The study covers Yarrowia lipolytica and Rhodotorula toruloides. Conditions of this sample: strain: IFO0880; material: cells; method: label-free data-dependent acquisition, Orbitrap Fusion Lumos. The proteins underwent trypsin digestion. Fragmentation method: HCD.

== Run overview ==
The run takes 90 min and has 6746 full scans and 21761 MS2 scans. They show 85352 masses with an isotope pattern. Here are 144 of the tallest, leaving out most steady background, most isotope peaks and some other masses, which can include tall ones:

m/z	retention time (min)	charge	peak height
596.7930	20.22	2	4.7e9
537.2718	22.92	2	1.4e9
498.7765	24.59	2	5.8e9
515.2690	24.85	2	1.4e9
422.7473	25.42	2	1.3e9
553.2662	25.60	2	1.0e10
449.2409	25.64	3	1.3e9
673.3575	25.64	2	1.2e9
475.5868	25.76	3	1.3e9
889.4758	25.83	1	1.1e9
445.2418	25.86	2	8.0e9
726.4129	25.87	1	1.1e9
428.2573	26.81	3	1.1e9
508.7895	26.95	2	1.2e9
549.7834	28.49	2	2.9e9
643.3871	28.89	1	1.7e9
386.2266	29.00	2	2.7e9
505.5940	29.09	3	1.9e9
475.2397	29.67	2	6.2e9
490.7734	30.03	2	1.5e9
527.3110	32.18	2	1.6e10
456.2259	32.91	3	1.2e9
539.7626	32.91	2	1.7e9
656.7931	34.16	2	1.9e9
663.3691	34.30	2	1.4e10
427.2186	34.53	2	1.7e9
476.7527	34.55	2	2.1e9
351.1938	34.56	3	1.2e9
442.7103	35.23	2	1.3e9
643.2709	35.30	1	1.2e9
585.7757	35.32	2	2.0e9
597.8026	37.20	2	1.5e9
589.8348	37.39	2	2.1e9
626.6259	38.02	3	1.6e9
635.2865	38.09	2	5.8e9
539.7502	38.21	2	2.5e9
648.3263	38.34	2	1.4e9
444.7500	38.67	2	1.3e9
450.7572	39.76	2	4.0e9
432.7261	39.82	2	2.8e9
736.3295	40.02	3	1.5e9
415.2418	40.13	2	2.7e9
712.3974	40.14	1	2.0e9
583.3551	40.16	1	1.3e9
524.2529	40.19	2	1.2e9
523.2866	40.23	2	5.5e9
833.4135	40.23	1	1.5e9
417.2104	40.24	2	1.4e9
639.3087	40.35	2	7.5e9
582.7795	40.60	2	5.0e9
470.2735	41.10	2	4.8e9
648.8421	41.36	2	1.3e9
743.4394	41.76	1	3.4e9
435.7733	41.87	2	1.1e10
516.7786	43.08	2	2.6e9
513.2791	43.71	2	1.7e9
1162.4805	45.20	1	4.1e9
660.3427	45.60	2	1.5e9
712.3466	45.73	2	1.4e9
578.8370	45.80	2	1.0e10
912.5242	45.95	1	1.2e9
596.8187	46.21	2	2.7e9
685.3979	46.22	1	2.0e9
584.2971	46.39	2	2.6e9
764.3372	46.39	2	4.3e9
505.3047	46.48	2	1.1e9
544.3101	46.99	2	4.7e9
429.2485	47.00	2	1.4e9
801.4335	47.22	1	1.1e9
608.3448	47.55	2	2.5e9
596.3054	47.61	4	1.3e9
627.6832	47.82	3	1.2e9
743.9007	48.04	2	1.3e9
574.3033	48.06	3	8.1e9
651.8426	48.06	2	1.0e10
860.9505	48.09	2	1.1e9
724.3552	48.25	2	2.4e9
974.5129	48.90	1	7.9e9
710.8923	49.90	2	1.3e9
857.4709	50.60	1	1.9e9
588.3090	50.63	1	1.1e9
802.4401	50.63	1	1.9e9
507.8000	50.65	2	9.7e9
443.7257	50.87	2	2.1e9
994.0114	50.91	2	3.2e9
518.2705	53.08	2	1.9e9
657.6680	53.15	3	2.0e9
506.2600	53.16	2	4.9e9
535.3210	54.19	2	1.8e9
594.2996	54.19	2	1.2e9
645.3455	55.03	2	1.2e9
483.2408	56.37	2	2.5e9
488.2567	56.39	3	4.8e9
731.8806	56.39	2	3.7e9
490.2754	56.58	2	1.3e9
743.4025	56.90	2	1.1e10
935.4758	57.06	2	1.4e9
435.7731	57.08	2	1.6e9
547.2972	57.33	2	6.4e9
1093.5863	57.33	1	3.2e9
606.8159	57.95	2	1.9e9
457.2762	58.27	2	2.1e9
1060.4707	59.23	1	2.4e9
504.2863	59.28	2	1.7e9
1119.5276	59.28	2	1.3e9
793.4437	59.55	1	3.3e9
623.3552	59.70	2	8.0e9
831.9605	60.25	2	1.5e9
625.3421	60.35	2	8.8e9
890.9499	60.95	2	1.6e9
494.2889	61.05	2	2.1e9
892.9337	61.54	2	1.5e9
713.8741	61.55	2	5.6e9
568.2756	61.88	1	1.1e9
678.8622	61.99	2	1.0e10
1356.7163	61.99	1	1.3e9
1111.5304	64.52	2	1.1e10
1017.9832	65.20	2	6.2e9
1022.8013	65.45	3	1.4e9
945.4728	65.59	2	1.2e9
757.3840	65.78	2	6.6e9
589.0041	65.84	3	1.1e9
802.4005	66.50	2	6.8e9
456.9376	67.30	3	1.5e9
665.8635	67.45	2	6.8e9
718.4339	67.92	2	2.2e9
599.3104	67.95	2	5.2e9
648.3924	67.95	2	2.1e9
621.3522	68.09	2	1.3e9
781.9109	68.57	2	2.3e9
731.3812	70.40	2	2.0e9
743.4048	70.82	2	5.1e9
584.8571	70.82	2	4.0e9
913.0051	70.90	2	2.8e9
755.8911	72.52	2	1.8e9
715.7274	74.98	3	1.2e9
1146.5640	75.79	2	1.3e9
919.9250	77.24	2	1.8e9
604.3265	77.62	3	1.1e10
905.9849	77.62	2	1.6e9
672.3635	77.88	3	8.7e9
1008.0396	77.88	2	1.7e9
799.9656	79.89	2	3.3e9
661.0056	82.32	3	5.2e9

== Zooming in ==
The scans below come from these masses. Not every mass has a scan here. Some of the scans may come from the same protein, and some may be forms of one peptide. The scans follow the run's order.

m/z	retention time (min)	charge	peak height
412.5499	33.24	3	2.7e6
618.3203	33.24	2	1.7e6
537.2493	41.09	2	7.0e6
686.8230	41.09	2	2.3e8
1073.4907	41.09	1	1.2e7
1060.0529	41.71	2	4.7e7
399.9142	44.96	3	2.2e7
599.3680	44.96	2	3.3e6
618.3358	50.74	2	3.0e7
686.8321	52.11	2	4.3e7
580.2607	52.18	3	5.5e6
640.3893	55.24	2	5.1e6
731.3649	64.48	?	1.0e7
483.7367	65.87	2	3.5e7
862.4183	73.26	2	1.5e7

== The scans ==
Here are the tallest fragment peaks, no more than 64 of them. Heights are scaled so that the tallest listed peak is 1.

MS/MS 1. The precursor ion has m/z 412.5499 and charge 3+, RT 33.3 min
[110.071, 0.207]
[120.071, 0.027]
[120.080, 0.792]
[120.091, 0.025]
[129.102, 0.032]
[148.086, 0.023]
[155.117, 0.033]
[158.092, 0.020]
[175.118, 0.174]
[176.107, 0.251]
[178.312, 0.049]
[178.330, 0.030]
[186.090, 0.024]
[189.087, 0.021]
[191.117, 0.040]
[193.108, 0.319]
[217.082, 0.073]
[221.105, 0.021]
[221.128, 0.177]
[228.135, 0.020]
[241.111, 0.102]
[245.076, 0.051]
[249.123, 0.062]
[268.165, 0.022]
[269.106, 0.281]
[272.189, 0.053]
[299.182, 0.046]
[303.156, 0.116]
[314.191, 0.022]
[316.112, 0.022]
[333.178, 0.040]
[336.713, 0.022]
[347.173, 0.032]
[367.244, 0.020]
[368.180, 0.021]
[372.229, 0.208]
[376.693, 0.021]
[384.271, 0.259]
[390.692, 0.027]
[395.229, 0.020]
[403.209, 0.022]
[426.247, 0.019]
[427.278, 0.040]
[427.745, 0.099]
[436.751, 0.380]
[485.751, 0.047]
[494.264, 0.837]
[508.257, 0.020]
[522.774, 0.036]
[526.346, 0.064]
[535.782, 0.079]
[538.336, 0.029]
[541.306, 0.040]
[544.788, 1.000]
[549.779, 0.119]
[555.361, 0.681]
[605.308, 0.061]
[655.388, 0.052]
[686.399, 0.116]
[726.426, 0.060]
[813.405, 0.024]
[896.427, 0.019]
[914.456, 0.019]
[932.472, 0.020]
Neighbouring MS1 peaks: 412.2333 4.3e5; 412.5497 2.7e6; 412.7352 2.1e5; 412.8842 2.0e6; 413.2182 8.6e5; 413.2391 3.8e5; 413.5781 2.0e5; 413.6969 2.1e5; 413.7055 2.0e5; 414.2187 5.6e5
ID: FTDEAEVIRR, 0.99
From: Aldehyde/histidinol dehydrogenase (FGENESH: predicted gene_15.61, A0A0K3CMN4)
Ion assignments: {"F immonium": 120.080, "y1-NH3": 158.092, "y1": 175.118, "internal-TD-CO": 189.087, "internal-TD": 217.082, "a2": 221.128, "internal-DE": 245.076, "b2": 249.123, "y4 2+": 272.189, "y2-NH3": 314.191, "internal-DEA": 316.112, "y5 2+": 336.713, "y6 2+": 372.229, "y3-NH3": 427.278, "y7-H2O 2+": 427.745, "y7 2+": 436.751, "y8-NH3 2+": 485.751, "y8 2+": 494.264, "y4-NH3": 526.346, "y9-H2O 2+": 535.782, "y9 2+": 544.788, "y5-NH3": 655.388, "y6-NH3": 726.426}

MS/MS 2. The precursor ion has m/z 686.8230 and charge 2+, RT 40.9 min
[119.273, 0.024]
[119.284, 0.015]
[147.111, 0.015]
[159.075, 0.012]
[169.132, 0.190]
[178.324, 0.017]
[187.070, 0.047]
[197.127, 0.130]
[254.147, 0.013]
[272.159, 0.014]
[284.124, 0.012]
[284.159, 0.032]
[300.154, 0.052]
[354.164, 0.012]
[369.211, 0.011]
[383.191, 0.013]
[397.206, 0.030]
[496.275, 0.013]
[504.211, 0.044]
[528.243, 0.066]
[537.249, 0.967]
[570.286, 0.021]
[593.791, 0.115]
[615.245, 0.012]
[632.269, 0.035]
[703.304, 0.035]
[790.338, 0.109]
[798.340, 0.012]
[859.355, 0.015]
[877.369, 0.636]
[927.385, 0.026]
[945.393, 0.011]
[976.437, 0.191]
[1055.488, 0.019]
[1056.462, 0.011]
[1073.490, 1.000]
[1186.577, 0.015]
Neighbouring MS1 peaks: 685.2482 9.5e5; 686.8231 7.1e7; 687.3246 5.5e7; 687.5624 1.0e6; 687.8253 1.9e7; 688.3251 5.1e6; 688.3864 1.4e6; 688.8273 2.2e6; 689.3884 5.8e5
ID: ADIPVSSAQC[+125.0477]EK, 0.99
From: BY PROTMAP: gi|472585733|gb|EMS23284.1| ribosomal protein L1 superfamily protein [Rhodosporidium toruloides NP11] gi|647400578|emb|CDR46175.1| RHTO0S12e01244g1_1 [Rhodosporidium toruloides] (FGENESH: predicted gene_14.206, A0A0K3CQR5)
Ion assignments: {"y1": 147.111, "a2": 159.075, "internal-PV-CO": 169.132, "b2": 187.070, "internal-PV": 197.127, "a3": 272.159, "internal-PVS": 284.159, "b3": 300.154, "a4": 369.211, "b4": 397.206, "b5": 496.275, "y3": 504.211, "y9-H2O 2+": 528.243, "y9 2+": 537.249, "internal-PVSSAQ": 570.286, "y10 2+": 593.791, "y4-NH3": 615.245, "y4": 632.269, "y5": 703.304, "y6": 790.338, "y7-H2O": 859.355, "y7": 877.369, "y8": 976.437, "y9-H2O": 1055.488, "y9-NH3": 1056.462, "y9": 1073.490, "y10": 1186.577}

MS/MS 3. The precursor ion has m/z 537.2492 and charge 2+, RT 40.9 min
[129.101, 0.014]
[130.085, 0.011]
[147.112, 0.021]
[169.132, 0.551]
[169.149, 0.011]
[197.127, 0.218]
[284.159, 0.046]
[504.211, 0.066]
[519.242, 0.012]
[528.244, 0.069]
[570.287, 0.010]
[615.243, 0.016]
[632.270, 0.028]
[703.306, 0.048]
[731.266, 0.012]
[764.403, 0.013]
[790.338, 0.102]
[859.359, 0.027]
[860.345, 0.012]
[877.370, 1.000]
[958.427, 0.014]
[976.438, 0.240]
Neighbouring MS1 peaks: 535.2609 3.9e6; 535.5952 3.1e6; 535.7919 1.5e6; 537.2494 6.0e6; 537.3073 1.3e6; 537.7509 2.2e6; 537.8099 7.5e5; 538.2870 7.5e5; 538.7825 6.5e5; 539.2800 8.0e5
Against scan 2, the neutral mass is about 299.15 Da lighter. The two peak together, so the shorter may have broken off the longer in the ion source. The peaks in common include that scan's y1, y3, y4, y5, y6, y7 and y8. Shifted by that mass: scan 2's b5 to 197.127 (b2 here).
ID: PVSSAQC[+125.0477]EK, 0.99
From: BY PROTMAP: gi|472585733|gb|EMS23284.1| ribosomal protein L1 superfamily protein [Rhodosporidium toruloides NP11] gi|647400578|emb|CDR46175.1| RHTO0S12e01244g1_1 [Rhodosporidium toruloides] (FGENESH: predicted gene_14.206, A0A0K3CQR5)
Ion assignments: {"y1-H2O": 129.101, "y1-NH3": 130.085, "y1": 147.112, "a2": 169.132, "b2": 197.127, "b3": 284.159, "y3": 504.211, "prec-H2O 2+": 528.244, "b6": 570.287, "y4-NH3": 615.243, "y4": 632.270, "y5": 703.306, "y6": 790.338, "y7-H2O": 859.359, "y7-NH3": 860.345, "y7": 877.370, "y8-H2O": 958.427, "y8": 976.438}

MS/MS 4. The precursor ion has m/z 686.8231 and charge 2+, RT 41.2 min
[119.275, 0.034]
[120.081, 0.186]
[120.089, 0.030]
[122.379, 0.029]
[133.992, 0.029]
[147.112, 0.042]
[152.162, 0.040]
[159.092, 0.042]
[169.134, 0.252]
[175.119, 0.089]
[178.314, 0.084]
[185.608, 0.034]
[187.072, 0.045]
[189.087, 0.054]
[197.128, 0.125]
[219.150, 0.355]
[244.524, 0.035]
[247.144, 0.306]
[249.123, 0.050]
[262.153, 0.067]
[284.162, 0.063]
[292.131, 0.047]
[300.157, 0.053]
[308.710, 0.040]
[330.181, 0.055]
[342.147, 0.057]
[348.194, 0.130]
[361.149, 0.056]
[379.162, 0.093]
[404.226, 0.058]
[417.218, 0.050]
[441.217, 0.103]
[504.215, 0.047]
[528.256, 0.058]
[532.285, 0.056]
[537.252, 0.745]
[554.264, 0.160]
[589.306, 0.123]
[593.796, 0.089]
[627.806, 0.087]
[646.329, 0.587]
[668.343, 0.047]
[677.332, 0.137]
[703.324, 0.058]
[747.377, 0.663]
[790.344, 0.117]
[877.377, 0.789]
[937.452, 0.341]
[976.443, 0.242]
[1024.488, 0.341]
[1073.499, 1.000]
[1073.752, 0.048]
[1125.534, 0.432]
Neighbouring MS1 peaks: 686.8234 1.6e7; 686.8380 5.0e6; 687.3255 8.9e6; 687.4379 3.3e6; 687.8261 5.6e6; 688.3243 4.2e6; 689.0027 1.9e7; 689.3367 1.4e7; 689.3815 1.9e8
The same precursor as scan 2 and at about the same time. Recurring here: that scan's y1, y3, y6, y7, y8, y9, y9 2+ and y10 2+.
ID: ADIPVSSAQC[+125.0477]EK, 0.99
From: BY PROTMAP: gi|472585733|gb|EMS23284.1| ribosomal protein L1 superfamily protein [Rhodosporidium toruloides NP11] gi|647400578|emb|CDR46175.1| RHTO0S12e01244g1_1 [Rhodosporidium toruloides] (FGENESH: predicted gene_14.206, A0A0K3CQR5)
Ion assignments: {"y1": 147.112, "b2": 187.072, "internal-PVS": 284.162, "b3": 300.157, "y3": 504.215, "y9 2+": 537.252, "y10 2+": 593.796, "y6": 790.344, "y7": 877.377, "y8": 976.443, "y9": 1073.499}

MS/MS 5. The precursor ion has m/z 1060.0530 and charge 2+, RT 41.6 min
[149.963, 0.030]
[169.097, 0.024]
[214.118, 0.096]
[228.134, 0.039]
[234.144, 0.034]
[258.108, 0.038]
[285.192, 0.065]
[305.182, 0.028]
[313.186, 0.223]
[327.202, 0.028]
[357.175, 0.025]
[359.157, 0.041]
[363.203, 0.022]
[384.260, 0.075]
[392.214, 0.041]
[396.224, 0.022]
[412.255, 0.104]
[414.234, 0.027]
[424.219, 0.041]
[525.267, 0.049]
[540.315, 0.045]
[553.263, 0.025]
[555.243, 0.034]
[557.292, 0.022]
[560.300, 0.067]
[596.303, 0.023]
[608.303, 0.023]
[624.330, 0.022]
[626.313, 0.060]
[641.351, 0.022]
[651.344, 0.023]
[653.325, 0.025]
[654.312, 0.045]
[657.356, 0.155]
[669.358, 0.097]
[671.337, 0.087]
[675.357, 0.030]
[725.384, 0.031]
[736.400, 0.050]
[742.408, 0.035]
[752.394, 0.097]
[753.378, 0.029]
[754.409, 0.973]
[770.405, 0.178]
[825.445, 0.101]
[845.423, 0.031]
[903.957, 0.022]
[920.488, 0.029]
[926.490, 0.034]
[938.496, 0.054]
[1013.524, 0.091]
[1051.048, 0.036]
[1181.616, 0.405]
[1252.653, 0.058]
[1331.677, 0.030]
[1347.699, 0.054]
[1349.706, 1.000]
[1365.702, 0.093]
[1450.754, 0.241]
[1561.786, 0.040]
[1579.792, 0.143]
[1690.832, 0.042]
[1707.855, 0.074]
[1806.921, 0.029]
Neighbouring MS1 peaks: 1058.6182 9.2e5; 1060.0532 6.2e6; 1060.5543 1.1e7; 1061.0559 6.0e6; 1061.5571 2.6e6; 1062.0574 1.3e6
ID: GGVVVQETPAPASTAPPPASASK, 0.99
From: FGENESH: predicted gene_2.191 protein (FGENESH: predicted gene_2.191, A0A0K3CDA2)
Ion assignments: {"internal-PA": 169.097, "b3": 214.118, "internal-VQ": 228.134, "y2": 234.144, "internal-QE": 258.108, "a4": 285.192, "y3": 305.182, "b4": 313.186, "internal-VVQ": 327.202, "internal-VQE": 357.175, "internal-QET": 359.157, "internal-APPP": 363.203, "a5": 384.260, "y4": 392.214, "b5": 412.255, "internal-PAPAS": 424.219, "internal-PAPAST": 525.267, "b6": 540.315, "y6": 560.300, "b7-H2O": 651.344, "y7": 657.356, "b7": 669.358, "y15 2+": 675.357, "y8-H2O": 736.400, "a8": 742.408, "b8-H2O": 752.394, "b8-NH3": 753.378, "y8": 754.409, "b8": 770.405, "y9": 825.445, "y18-H2O 2+": 845.423, "y19 2+": 903.957, "b10-H2O": 920.488, "y10": 926.490, "b10": 938.496, "y11": 1013.524, "prec-H2O 2+": 1051.048, "y13": 1181.616, "y14": 1252.653, "b15-H2O": 1347.699, "y15": 1349.706, "b15": 1365.702, "y16": 1450.754, "y17-H2O": 1561.786, "y17": 1579.792, "y18-NH3": 1690.832, "y18": 1707.855, "y19": 1806.921}

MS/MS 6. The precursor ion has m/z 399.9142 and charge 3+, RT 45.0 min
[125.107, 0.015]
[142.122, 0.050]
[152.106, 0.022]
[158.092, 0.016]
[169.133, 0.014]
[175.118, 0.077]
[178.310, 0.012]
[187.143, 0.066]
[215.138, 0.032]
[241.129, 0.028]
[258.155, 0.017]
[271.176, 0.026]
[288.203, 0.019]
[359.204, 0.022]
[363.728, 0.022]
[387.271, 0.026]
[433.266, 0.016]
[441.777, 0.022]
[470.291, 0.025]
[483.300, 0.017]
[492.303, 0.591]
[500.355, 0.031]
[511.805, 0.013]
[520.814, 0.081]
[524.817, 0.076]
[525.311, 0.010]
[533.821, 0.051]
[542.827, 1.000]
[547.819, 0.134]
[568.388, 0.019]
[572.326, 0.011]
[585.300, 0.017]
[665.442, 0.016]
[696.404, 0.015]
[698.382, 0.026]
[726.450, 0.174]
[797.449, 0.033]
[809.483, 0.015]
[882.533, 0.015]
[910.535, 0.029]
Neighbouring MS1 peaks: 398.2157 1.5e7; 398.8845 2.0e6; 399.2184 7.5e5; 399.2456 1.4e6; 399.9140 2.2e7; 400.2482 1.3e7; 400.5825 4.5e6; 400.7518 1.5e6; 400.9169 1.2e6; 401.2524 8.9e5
ID: LTTRPELVLR, 0.99
From: Eukaryotic translation initiation factor 3 subunit A (TIF32, A0A2T0A436)
Ion assignments: {"y1-NH3": 158.092, "y1": 175.118, "a2": 187.143, "b2": 215.138, "internal-TR": 258.155, "y2-NH3": 271.176, "y2": 288.203, "internal-TTR": 359.204, "y6 2+": 363.728, "y3": 387.271, "y7-NH3 2+": 433.266, "y7 2+": 441.777, "y8-H2O 2+": 483.300, "y8 2+": 492.303, "y4": 500.355, "y9-H2O 2+": 533.821, "y9 2+": 542.827, "b6": 698.382, "y6": 726.450, "b8": 910.535}

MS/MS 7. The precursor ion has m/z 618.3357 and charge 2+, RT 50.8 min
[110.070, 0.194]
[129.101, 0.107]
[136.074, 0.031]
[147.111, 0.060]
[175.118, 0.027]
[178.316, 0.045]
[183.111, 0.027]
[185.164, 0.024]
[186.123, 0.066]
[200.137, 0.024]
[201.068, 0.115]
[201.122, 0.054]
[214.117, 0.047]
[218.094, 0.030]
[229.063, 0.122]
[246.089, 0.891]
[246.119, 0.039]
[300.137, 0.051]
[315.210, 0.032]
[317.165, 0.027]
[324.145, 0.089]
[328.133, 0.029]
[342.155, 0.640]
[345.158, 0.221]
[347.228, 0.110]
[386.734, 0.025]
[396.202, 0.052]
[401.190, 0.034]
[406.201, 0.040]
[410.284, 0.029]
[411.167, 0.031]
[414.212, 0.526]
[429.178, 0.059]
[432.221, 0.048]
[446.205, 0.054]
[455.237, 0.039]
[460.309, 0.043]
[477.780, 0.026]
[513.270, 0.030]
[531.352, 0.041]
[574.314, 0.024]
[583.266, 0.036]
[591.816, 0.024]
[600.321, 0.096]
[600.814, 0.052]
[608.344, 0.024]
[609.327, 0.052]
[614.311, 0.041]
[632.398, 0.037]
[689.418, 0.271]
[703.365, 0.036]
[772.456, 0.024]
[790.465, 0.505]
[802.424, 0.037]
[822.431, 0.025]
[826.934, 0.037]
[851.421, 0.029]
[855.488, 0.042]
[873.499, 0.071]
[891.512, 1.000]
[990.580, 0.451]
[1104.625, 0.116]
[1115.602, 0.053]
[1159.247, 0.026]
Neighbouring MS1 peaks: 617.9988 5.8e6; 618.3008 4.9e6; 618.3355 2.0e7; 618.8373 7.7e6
ID: MNVTTGTALSIK, 0.99
From: BY PROTMAP: gi|472585733|gb|EMS23284.1| ribosomal protein L1 superfamily protein [Rhodosporidium toruloides NP11] gi|647400578|emb|CDR46175.1| RHTO0S12e01244g1_1 [Rhodosporidium toruloides] (FGENESH: predicted gene_14.206, A0A0K3CQR5)
Ion assignments: {"y1-H2O": 129.101, "y1": 147.111, "internal-VT-H2O": 183.111, "internal-NV-CO": 186.123, "internal-VT": 201.122, "internal-NV": 214.117, "a2": 218.094, "b2-NH3": 229.063, "b2": 246.089, "a3": 317.165, "b3-NH3": 328.133, "b3": 345.158, "y3": 347.228, "y8-H2O 2+": 386.734, "b4-NH3": 429.178, "b4": 446.205, "y4": 460.309, "y5": 531.352, "prec-H2O 2+": 609.327, "y6": 632.398, "y7": 689.418, "y8-H2O": 772.456, "y8": 790.465, "y9-H2O": 873.499, "y9": 891.512, "y10": 990.580, "y11": 1104.625}

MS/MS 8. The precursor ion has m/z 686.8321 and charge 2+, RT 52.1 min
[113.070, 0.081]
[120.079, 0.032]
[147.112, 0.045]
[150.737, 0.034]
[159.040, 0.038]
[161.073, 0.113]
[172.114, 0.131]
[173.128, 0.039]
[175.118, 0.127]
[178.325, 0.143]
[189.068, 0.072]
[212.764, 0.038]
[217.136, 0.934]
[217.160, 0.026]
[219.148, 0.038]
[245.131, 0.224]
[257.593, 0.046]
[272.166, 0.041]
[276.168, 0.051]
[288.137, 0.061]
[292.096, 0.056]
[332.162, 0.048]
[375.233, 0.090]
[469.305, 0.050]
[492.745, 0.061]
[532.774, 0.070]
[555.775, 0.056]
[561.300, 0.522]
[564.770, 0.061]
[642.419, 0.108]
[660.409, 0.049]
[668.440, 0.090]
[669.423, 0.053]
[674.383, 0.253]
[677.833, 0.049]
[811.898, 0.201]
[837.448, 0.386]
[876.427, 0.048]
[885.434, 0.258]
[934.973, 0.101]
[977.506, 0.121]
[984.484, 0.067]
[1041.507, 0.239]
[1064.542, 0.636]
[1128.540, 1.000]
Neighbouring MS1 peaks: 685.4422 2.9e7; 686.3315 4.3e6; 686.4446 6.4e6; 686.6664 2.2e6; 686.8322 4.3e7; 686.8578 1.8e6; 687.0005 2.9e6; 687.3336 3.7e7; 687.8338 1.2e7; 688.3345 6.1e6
ID: MISGM[+15.9949]YLGEVTR, 0.99
From: Phosphotransferase (RHTO0S_05e07668g, A0A061B1D7)
Ion assignments: {"y1": 175.118, "a2": 217.136, "b2": 245.131, "y2": 276.168, "internal-SGM[+15.9949]": 292.096, "b3": 332.162, "y3": 375.233, "y8 2+": 492.745, "y10-CH4SO 2+": 532.774, "y10-H2O 2+": 555.775, "y5": 561.300, "y10 2+": 564.770, "y6": 674.383, "prec-H2O 2+": 677.833, "y7": 837.448, "y9-CH4SO": 977.506, "y8": 984.484, "y9": 1041.507, "y10-CH4SO": 1064.542, "y10": 1128.540}

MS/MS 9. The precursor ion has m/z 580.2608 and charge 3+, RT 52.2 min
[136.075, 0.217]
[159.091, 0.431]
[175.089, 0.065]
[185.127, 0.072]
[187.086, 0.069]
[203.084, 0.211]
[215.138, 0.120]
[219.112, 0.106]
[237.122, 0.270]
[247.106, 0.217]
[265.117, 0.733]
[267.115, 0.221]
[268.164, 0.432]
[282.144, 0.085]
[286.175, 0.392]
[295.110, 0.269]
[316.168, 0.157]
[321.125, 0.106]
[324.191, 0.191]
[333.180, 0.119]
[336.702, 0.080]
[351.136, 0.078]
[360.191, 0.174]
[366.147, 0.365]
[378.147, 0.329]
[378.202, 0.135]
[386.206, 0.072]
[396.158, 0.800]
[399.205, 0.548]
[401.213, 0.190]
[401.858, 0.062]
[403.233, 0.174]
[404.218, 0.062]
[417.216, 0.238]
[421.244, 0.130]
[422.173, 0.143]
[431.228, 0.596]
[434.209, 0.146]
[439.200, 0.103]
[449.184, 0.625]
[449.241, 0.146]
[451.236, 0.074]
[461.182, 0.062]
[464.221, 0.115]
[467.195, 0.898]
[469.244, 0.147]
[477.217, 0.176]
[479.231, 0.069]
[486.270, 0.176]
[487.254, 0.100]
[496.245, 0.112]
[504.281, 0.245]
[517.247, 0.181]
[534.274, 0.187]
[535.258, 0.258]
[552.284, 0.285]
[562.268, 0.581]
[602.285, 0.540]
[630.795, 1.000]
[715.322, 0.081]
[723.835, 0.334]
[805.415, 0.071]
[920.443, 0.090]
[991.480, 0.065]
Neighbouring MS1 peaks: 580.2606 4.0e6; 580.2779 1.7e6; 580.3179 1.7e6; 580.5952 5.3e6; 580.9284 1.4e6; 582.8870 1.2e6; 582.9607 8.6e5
ID: EYWGPDADEFKPER, 0.99
From: Cytochrome P450 (AAT19DRAFT_10304, A0A2T0A0A8)
Ion assignments: {"Y immonium": 136.075, "W immonium": 159.091, "a2": 265.117, "y3": 401.213, "b3-H2O": 461.182, "y8 2+": 496.245, "y10 2+": 602.285, "y11 2+": 630.795, "y12-NH3 2+": 715.322, "y12 2+": 723.835, "y6": 805.415, "y7": 920.443, "y8": 991.480}

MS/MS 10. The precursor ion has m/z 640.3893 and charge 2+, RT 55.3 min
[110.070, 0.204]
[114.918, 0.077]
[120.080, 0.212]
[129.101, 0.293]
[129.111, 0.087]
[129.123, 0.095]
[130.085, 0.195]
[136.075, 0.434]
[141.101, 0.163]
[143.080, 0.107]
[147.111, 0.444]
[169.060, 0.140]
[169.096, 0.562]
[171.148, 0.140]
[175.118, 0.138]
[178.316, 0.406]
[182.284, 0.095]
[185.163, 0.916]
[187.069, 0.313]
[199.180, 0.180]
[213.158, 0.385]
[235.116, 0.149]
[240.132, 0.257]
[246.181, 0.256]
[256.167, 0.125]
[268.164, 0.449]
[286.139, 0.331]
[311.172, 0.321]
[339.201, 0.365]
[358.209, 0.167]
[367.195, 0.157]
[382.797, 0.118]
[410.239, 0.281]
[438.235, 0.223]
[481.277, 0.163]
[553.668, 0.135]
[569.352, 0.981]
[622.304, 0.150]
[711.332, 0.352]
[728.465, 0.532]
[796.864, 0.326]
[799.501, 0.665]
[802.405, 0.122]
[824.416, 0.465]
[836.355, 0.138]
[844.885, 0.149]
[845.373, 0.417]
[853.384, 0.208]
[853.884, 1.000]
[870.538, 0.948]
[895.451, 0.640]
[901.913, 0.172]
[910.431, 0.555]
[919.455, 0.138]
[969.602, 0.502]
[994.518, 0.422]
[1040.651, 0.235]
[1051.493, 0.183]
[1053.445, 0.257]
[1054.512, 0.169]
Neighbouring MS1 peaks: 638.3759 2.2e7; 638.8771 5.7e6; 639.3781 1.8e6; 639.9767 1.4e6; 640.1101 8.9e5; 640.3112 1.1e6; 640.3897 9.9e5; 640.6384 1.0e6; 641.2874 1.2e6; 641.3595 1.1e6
ID: AAPAVAAGNAIIIK, 0.99
From: Aldehyde/histidinol dehydrogenase (FGENESH: predicted gene_15.61, A0A0K3CMN4)
Ion assignments: {"y1-H2O": 129.101, "y1-NH3": 130.085, "b2": 143.080, "y1": 147.111, "b3": 240.132, "internal-PAV": 268.164, "b4": 311.172, "internal-APAV": 339.201, "b5": 410.239, "b6": 481.277, "y12 2+": 569.352, "y7": 728.465, "y8": 799.501, "y9": 870.538, "y10": 969.602, "y11": 1040.651}

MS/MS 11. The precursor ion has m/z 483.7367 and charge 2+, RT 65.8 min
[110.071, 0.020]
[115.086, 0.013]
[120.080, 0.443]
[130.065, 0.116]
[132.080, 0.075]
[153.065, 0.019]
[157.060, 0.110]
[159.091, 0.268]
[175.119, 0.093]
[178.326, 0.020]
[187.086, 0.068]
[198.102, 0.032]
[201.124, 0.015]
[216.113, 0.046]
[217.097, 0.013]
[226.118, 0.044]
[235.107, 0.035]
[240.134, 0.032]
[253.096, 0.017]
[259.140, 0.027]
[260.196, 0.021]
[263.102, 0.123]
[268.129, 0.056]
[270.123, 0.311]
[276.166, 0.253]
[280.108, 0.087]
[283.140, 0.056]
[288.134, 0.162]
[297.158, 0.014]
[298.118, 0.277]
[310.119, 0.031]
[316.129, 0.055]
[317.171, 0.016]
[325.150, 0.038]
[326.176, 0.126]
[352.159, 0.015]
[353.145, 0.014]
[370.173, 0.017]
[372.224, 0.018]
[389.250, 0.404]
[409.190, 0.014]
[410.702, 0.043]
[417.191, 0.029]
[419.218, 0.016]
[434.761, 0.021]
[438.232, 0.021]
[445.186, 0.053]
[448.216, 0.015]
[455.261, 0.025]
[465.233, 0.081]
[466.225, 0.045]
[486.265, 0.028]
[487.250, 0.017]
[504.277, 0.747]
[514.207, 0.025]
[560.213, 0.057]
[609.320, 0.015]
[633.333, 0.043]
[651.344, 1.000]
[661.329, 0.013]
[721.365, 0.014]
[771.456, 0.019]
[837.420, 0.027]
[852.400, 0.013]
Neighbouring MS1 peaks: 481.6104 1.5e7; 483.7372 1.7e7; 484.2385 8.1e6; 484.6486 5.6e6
ID: EWFDLTR, 0.99
From: FGENESH: predicted gene_2.191 protein (FGENESH: predicted gene_2.191, A0A0K3CDA2)
Ion assignments: {"F immonium": 120.080, "W immonium": 159.091, "y1": 175.119, "internal-FD-CO": 235.107, "y2-NH3": 259.140, "internal-FD": 263.102, "y2": 276.166, "a2": 288.134, "b2-H2O": 298.118, "b2": 316.129, "y5-H2O 2+": 317.171, "y5 2+": 326.176, "y3-NH3": 372.224, "y3": 389.250, "y6-NH3 2+": 410.702, "y6 2+": 419.218, "b3-H2O": 445.186, "y4-H2O": 486.265, "y4-NH3": 487.250, "y4": 504.277, "b4-H2O": 560.213, "y5-H2O": 633.333, "y5": 651.344, "y6": 837.420}

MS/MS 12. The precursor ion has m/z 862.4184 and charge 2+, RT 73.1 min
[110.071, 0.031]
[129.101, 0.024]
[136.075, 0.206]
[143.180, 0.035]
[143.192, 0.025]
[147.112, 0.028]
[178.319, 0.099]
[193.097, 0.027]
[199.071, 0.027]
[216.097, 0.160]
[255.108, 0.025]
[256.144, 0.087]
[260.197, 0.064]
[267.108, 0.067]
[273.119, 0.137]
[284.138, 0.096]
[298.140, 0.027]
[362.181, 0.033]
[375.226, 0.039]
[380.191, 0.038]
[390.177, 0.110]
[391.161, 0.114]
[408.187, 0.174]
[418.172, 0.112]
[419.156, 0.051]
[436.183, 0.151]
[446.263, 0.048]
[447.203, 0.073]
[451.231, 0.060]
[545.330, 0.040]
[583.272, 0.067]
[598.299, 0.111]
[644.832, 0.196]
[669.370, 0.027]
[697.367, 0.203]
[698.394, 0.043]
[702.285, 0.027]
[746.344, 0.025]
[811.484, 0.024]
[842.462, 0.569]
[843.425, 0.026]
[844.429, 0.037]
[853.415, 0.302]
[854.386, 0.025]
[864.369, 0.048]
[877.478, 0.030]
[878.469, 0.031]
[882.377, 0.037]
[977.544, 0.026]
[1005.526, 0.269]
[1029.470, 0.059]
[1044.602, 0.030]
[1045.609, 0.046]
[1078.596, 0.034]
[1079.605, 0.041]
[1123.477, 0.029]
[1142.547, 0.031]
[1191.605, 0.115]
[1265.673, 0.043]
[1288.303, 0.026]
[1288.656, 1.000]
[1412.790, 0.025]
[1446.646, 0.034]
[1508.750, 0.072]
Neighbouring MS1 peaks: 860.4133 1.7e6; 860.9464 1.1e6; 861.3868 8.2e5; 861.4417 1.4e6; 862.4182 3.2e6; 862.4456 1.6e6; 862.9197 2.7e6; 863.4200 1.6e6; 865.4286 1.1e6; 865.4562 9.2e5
ID: QSGYPWYPAEVADLK, 0.99
From: FGENESH: predicted gene_2.191 protein (FGENESH: predicted gene_2.191, A0A0K3CDA2)
Ion assignments: {"y1-H2O": 129.101, "Y immonium": 136.075, "y1": 147.112, "b2-NH3": 199.071, "b2": 216.097, "b3-H2O": 255.108, "internal-PW-CO": 256.144, "y2": 260.197, "b3": 273.119, "internal-PW": 284.138, "internal-PAE": 298.140, "y3": 375.226, "a4": 408.187, "b4-H2O": 418.172, "b4-NH3": 419.156, "b4": 436.183, "y4": 446.263, "internal-YPW": 447.203, "y5": 545.330, "internal-PAEVAD": 583.272, "y11 2+": 644.832, "b6-NH3": 702.285, "y8": 842.462, "prec-H2O 2+": 853.415, "a7": 854.386, "b7-H2O": 864.369, "b7": 882.377, "y9": 1005.526, "y10": 1191.605, "y11": 1288.656, "b13-H2O": 1446.646, "y13": 1508.750}

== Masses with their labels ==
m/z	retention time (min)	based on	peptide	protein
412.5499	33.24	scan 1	FTDEAEVIRR	Aldehyde/histidinol dehydrogenase (A0A0K3CMN4)
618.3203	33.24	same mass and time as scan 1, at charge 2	FTDEAEVIRR	Aldehyde/histidinol dehydrogenase (A0A0K3CMN4)
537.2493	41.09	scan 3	PVSSAQC[+125.0477]EK	BY PROTMAP: gi|472585733|gb|EMS23284.1| ribosomal protein L1 superfamily protein [Rhodosporidium toruloides NP11] gi|647400578|emb|CDR46175.1| RHTO0S12e01244g1_1 [Rhodosporidium toruloides] (A0A0K3CQR5)
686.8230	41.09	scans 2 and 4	ADIPVSSAQC[+125.0477]EK	BY PROTMAP: gi|472585733|gb|EMS23284.1| ribosomal protein L1 superfamily protein [Rhodosporidium toruloides NP11] gi|647400578|emb|CDR46175.1| RHTO0S12e01244g1_1 [Rhodosporidium toruloides] (A0A0K3CQR5)
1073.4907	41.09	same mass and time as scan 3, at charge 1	PVSSAQC[+125.0477]EK	BY PROTMAP: gi|472585733|gb|EMS23284.1| ribosomal protein L1 superfamily protein [Rhodosporidium toruloides NP11] gi|647400578|emb|CDR46175.1| RHTO0S12e01244g1_1 [Rhodosporidium toruloides] (A0A0K3CQR5)
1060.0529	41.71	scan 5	GGVVVQETPAPASTAPPPASASK	FGENESH: predicted gene_2.191 protein (A0A0K3CDA2)
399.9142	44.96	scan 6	LTTRPELVLR	TIF32
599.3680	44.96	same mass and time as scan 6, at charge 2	LTTRPELVLR	TIF32
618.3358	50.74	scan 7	MNVTTGTALSIK	BY PROTMAP: gi|472585733|gb|EMS23284.1| ribosomal protein L1 superfamily protein [Rhodosporidium toruloides NP11] gi|647400578|emb|CDR46175.1| RHTO0S12e01244g1_1 [Rhodosporidium toruloides] (A0A0K3CQR5)
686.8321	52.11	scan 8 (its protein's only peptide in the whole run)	MISGM[+15.9949]YLGEVTR	Phosphotransferase (A0A061B1D7) (rests on one peptide)
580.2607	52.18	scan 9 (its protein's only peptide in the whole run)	EYWGPDADEFKPER	Cytochrome P450 (A0A2T0A0A8) (rests on one peptide)
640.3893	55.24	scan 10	AAPAVAAGNAIIIK	Aldehyde/histidinol dehydrogenase (A0A0K3CMN4)
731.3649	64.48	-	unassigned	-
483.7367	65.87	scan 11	EWFDLTR	FGENESH: predicted gene_2.191 protein (A0A0K3CDA2)
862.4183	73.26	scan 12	QSGYPWYPAEVADLK	FGENESH: predicted gene_2.191 protein (A0A0K3CDA2)

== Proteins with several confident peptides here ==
- Scans 1 and 10: 2 peptides of Aldehyde/histidinol dehydrogenase (FGENESH: predicted gene_15.61, A0A0K3CMN4). These scans cover residues 162-175 and 391-400 of its 481 residues.
- Scans 2, 3, 4 and 7: 3 peptides of BY PROTMAP: gi|472585733|gb|EMS23284.1| ribosomal protein L1 superfamily protein [Rhodosporidium toruloides NP11] gi|647400578|emb|CDR46175.1| RHTO0S12e01244g1_1 [Rhodosporidium toruloides] (FGENESH: predicted gene_14.206, A0A0K3CQR5). These scans cover residues 38-49 and 212-223 of its 389 residues.
- Scans 5, 11 and 12: 3 peptides of FGENESH: predicted gene_2.191 protein (FGENESH: predicted gene_2.191, A0A0K3CDA2). These scans cover residues 103-109, 831-853 and 946-960 of its 1182 residues.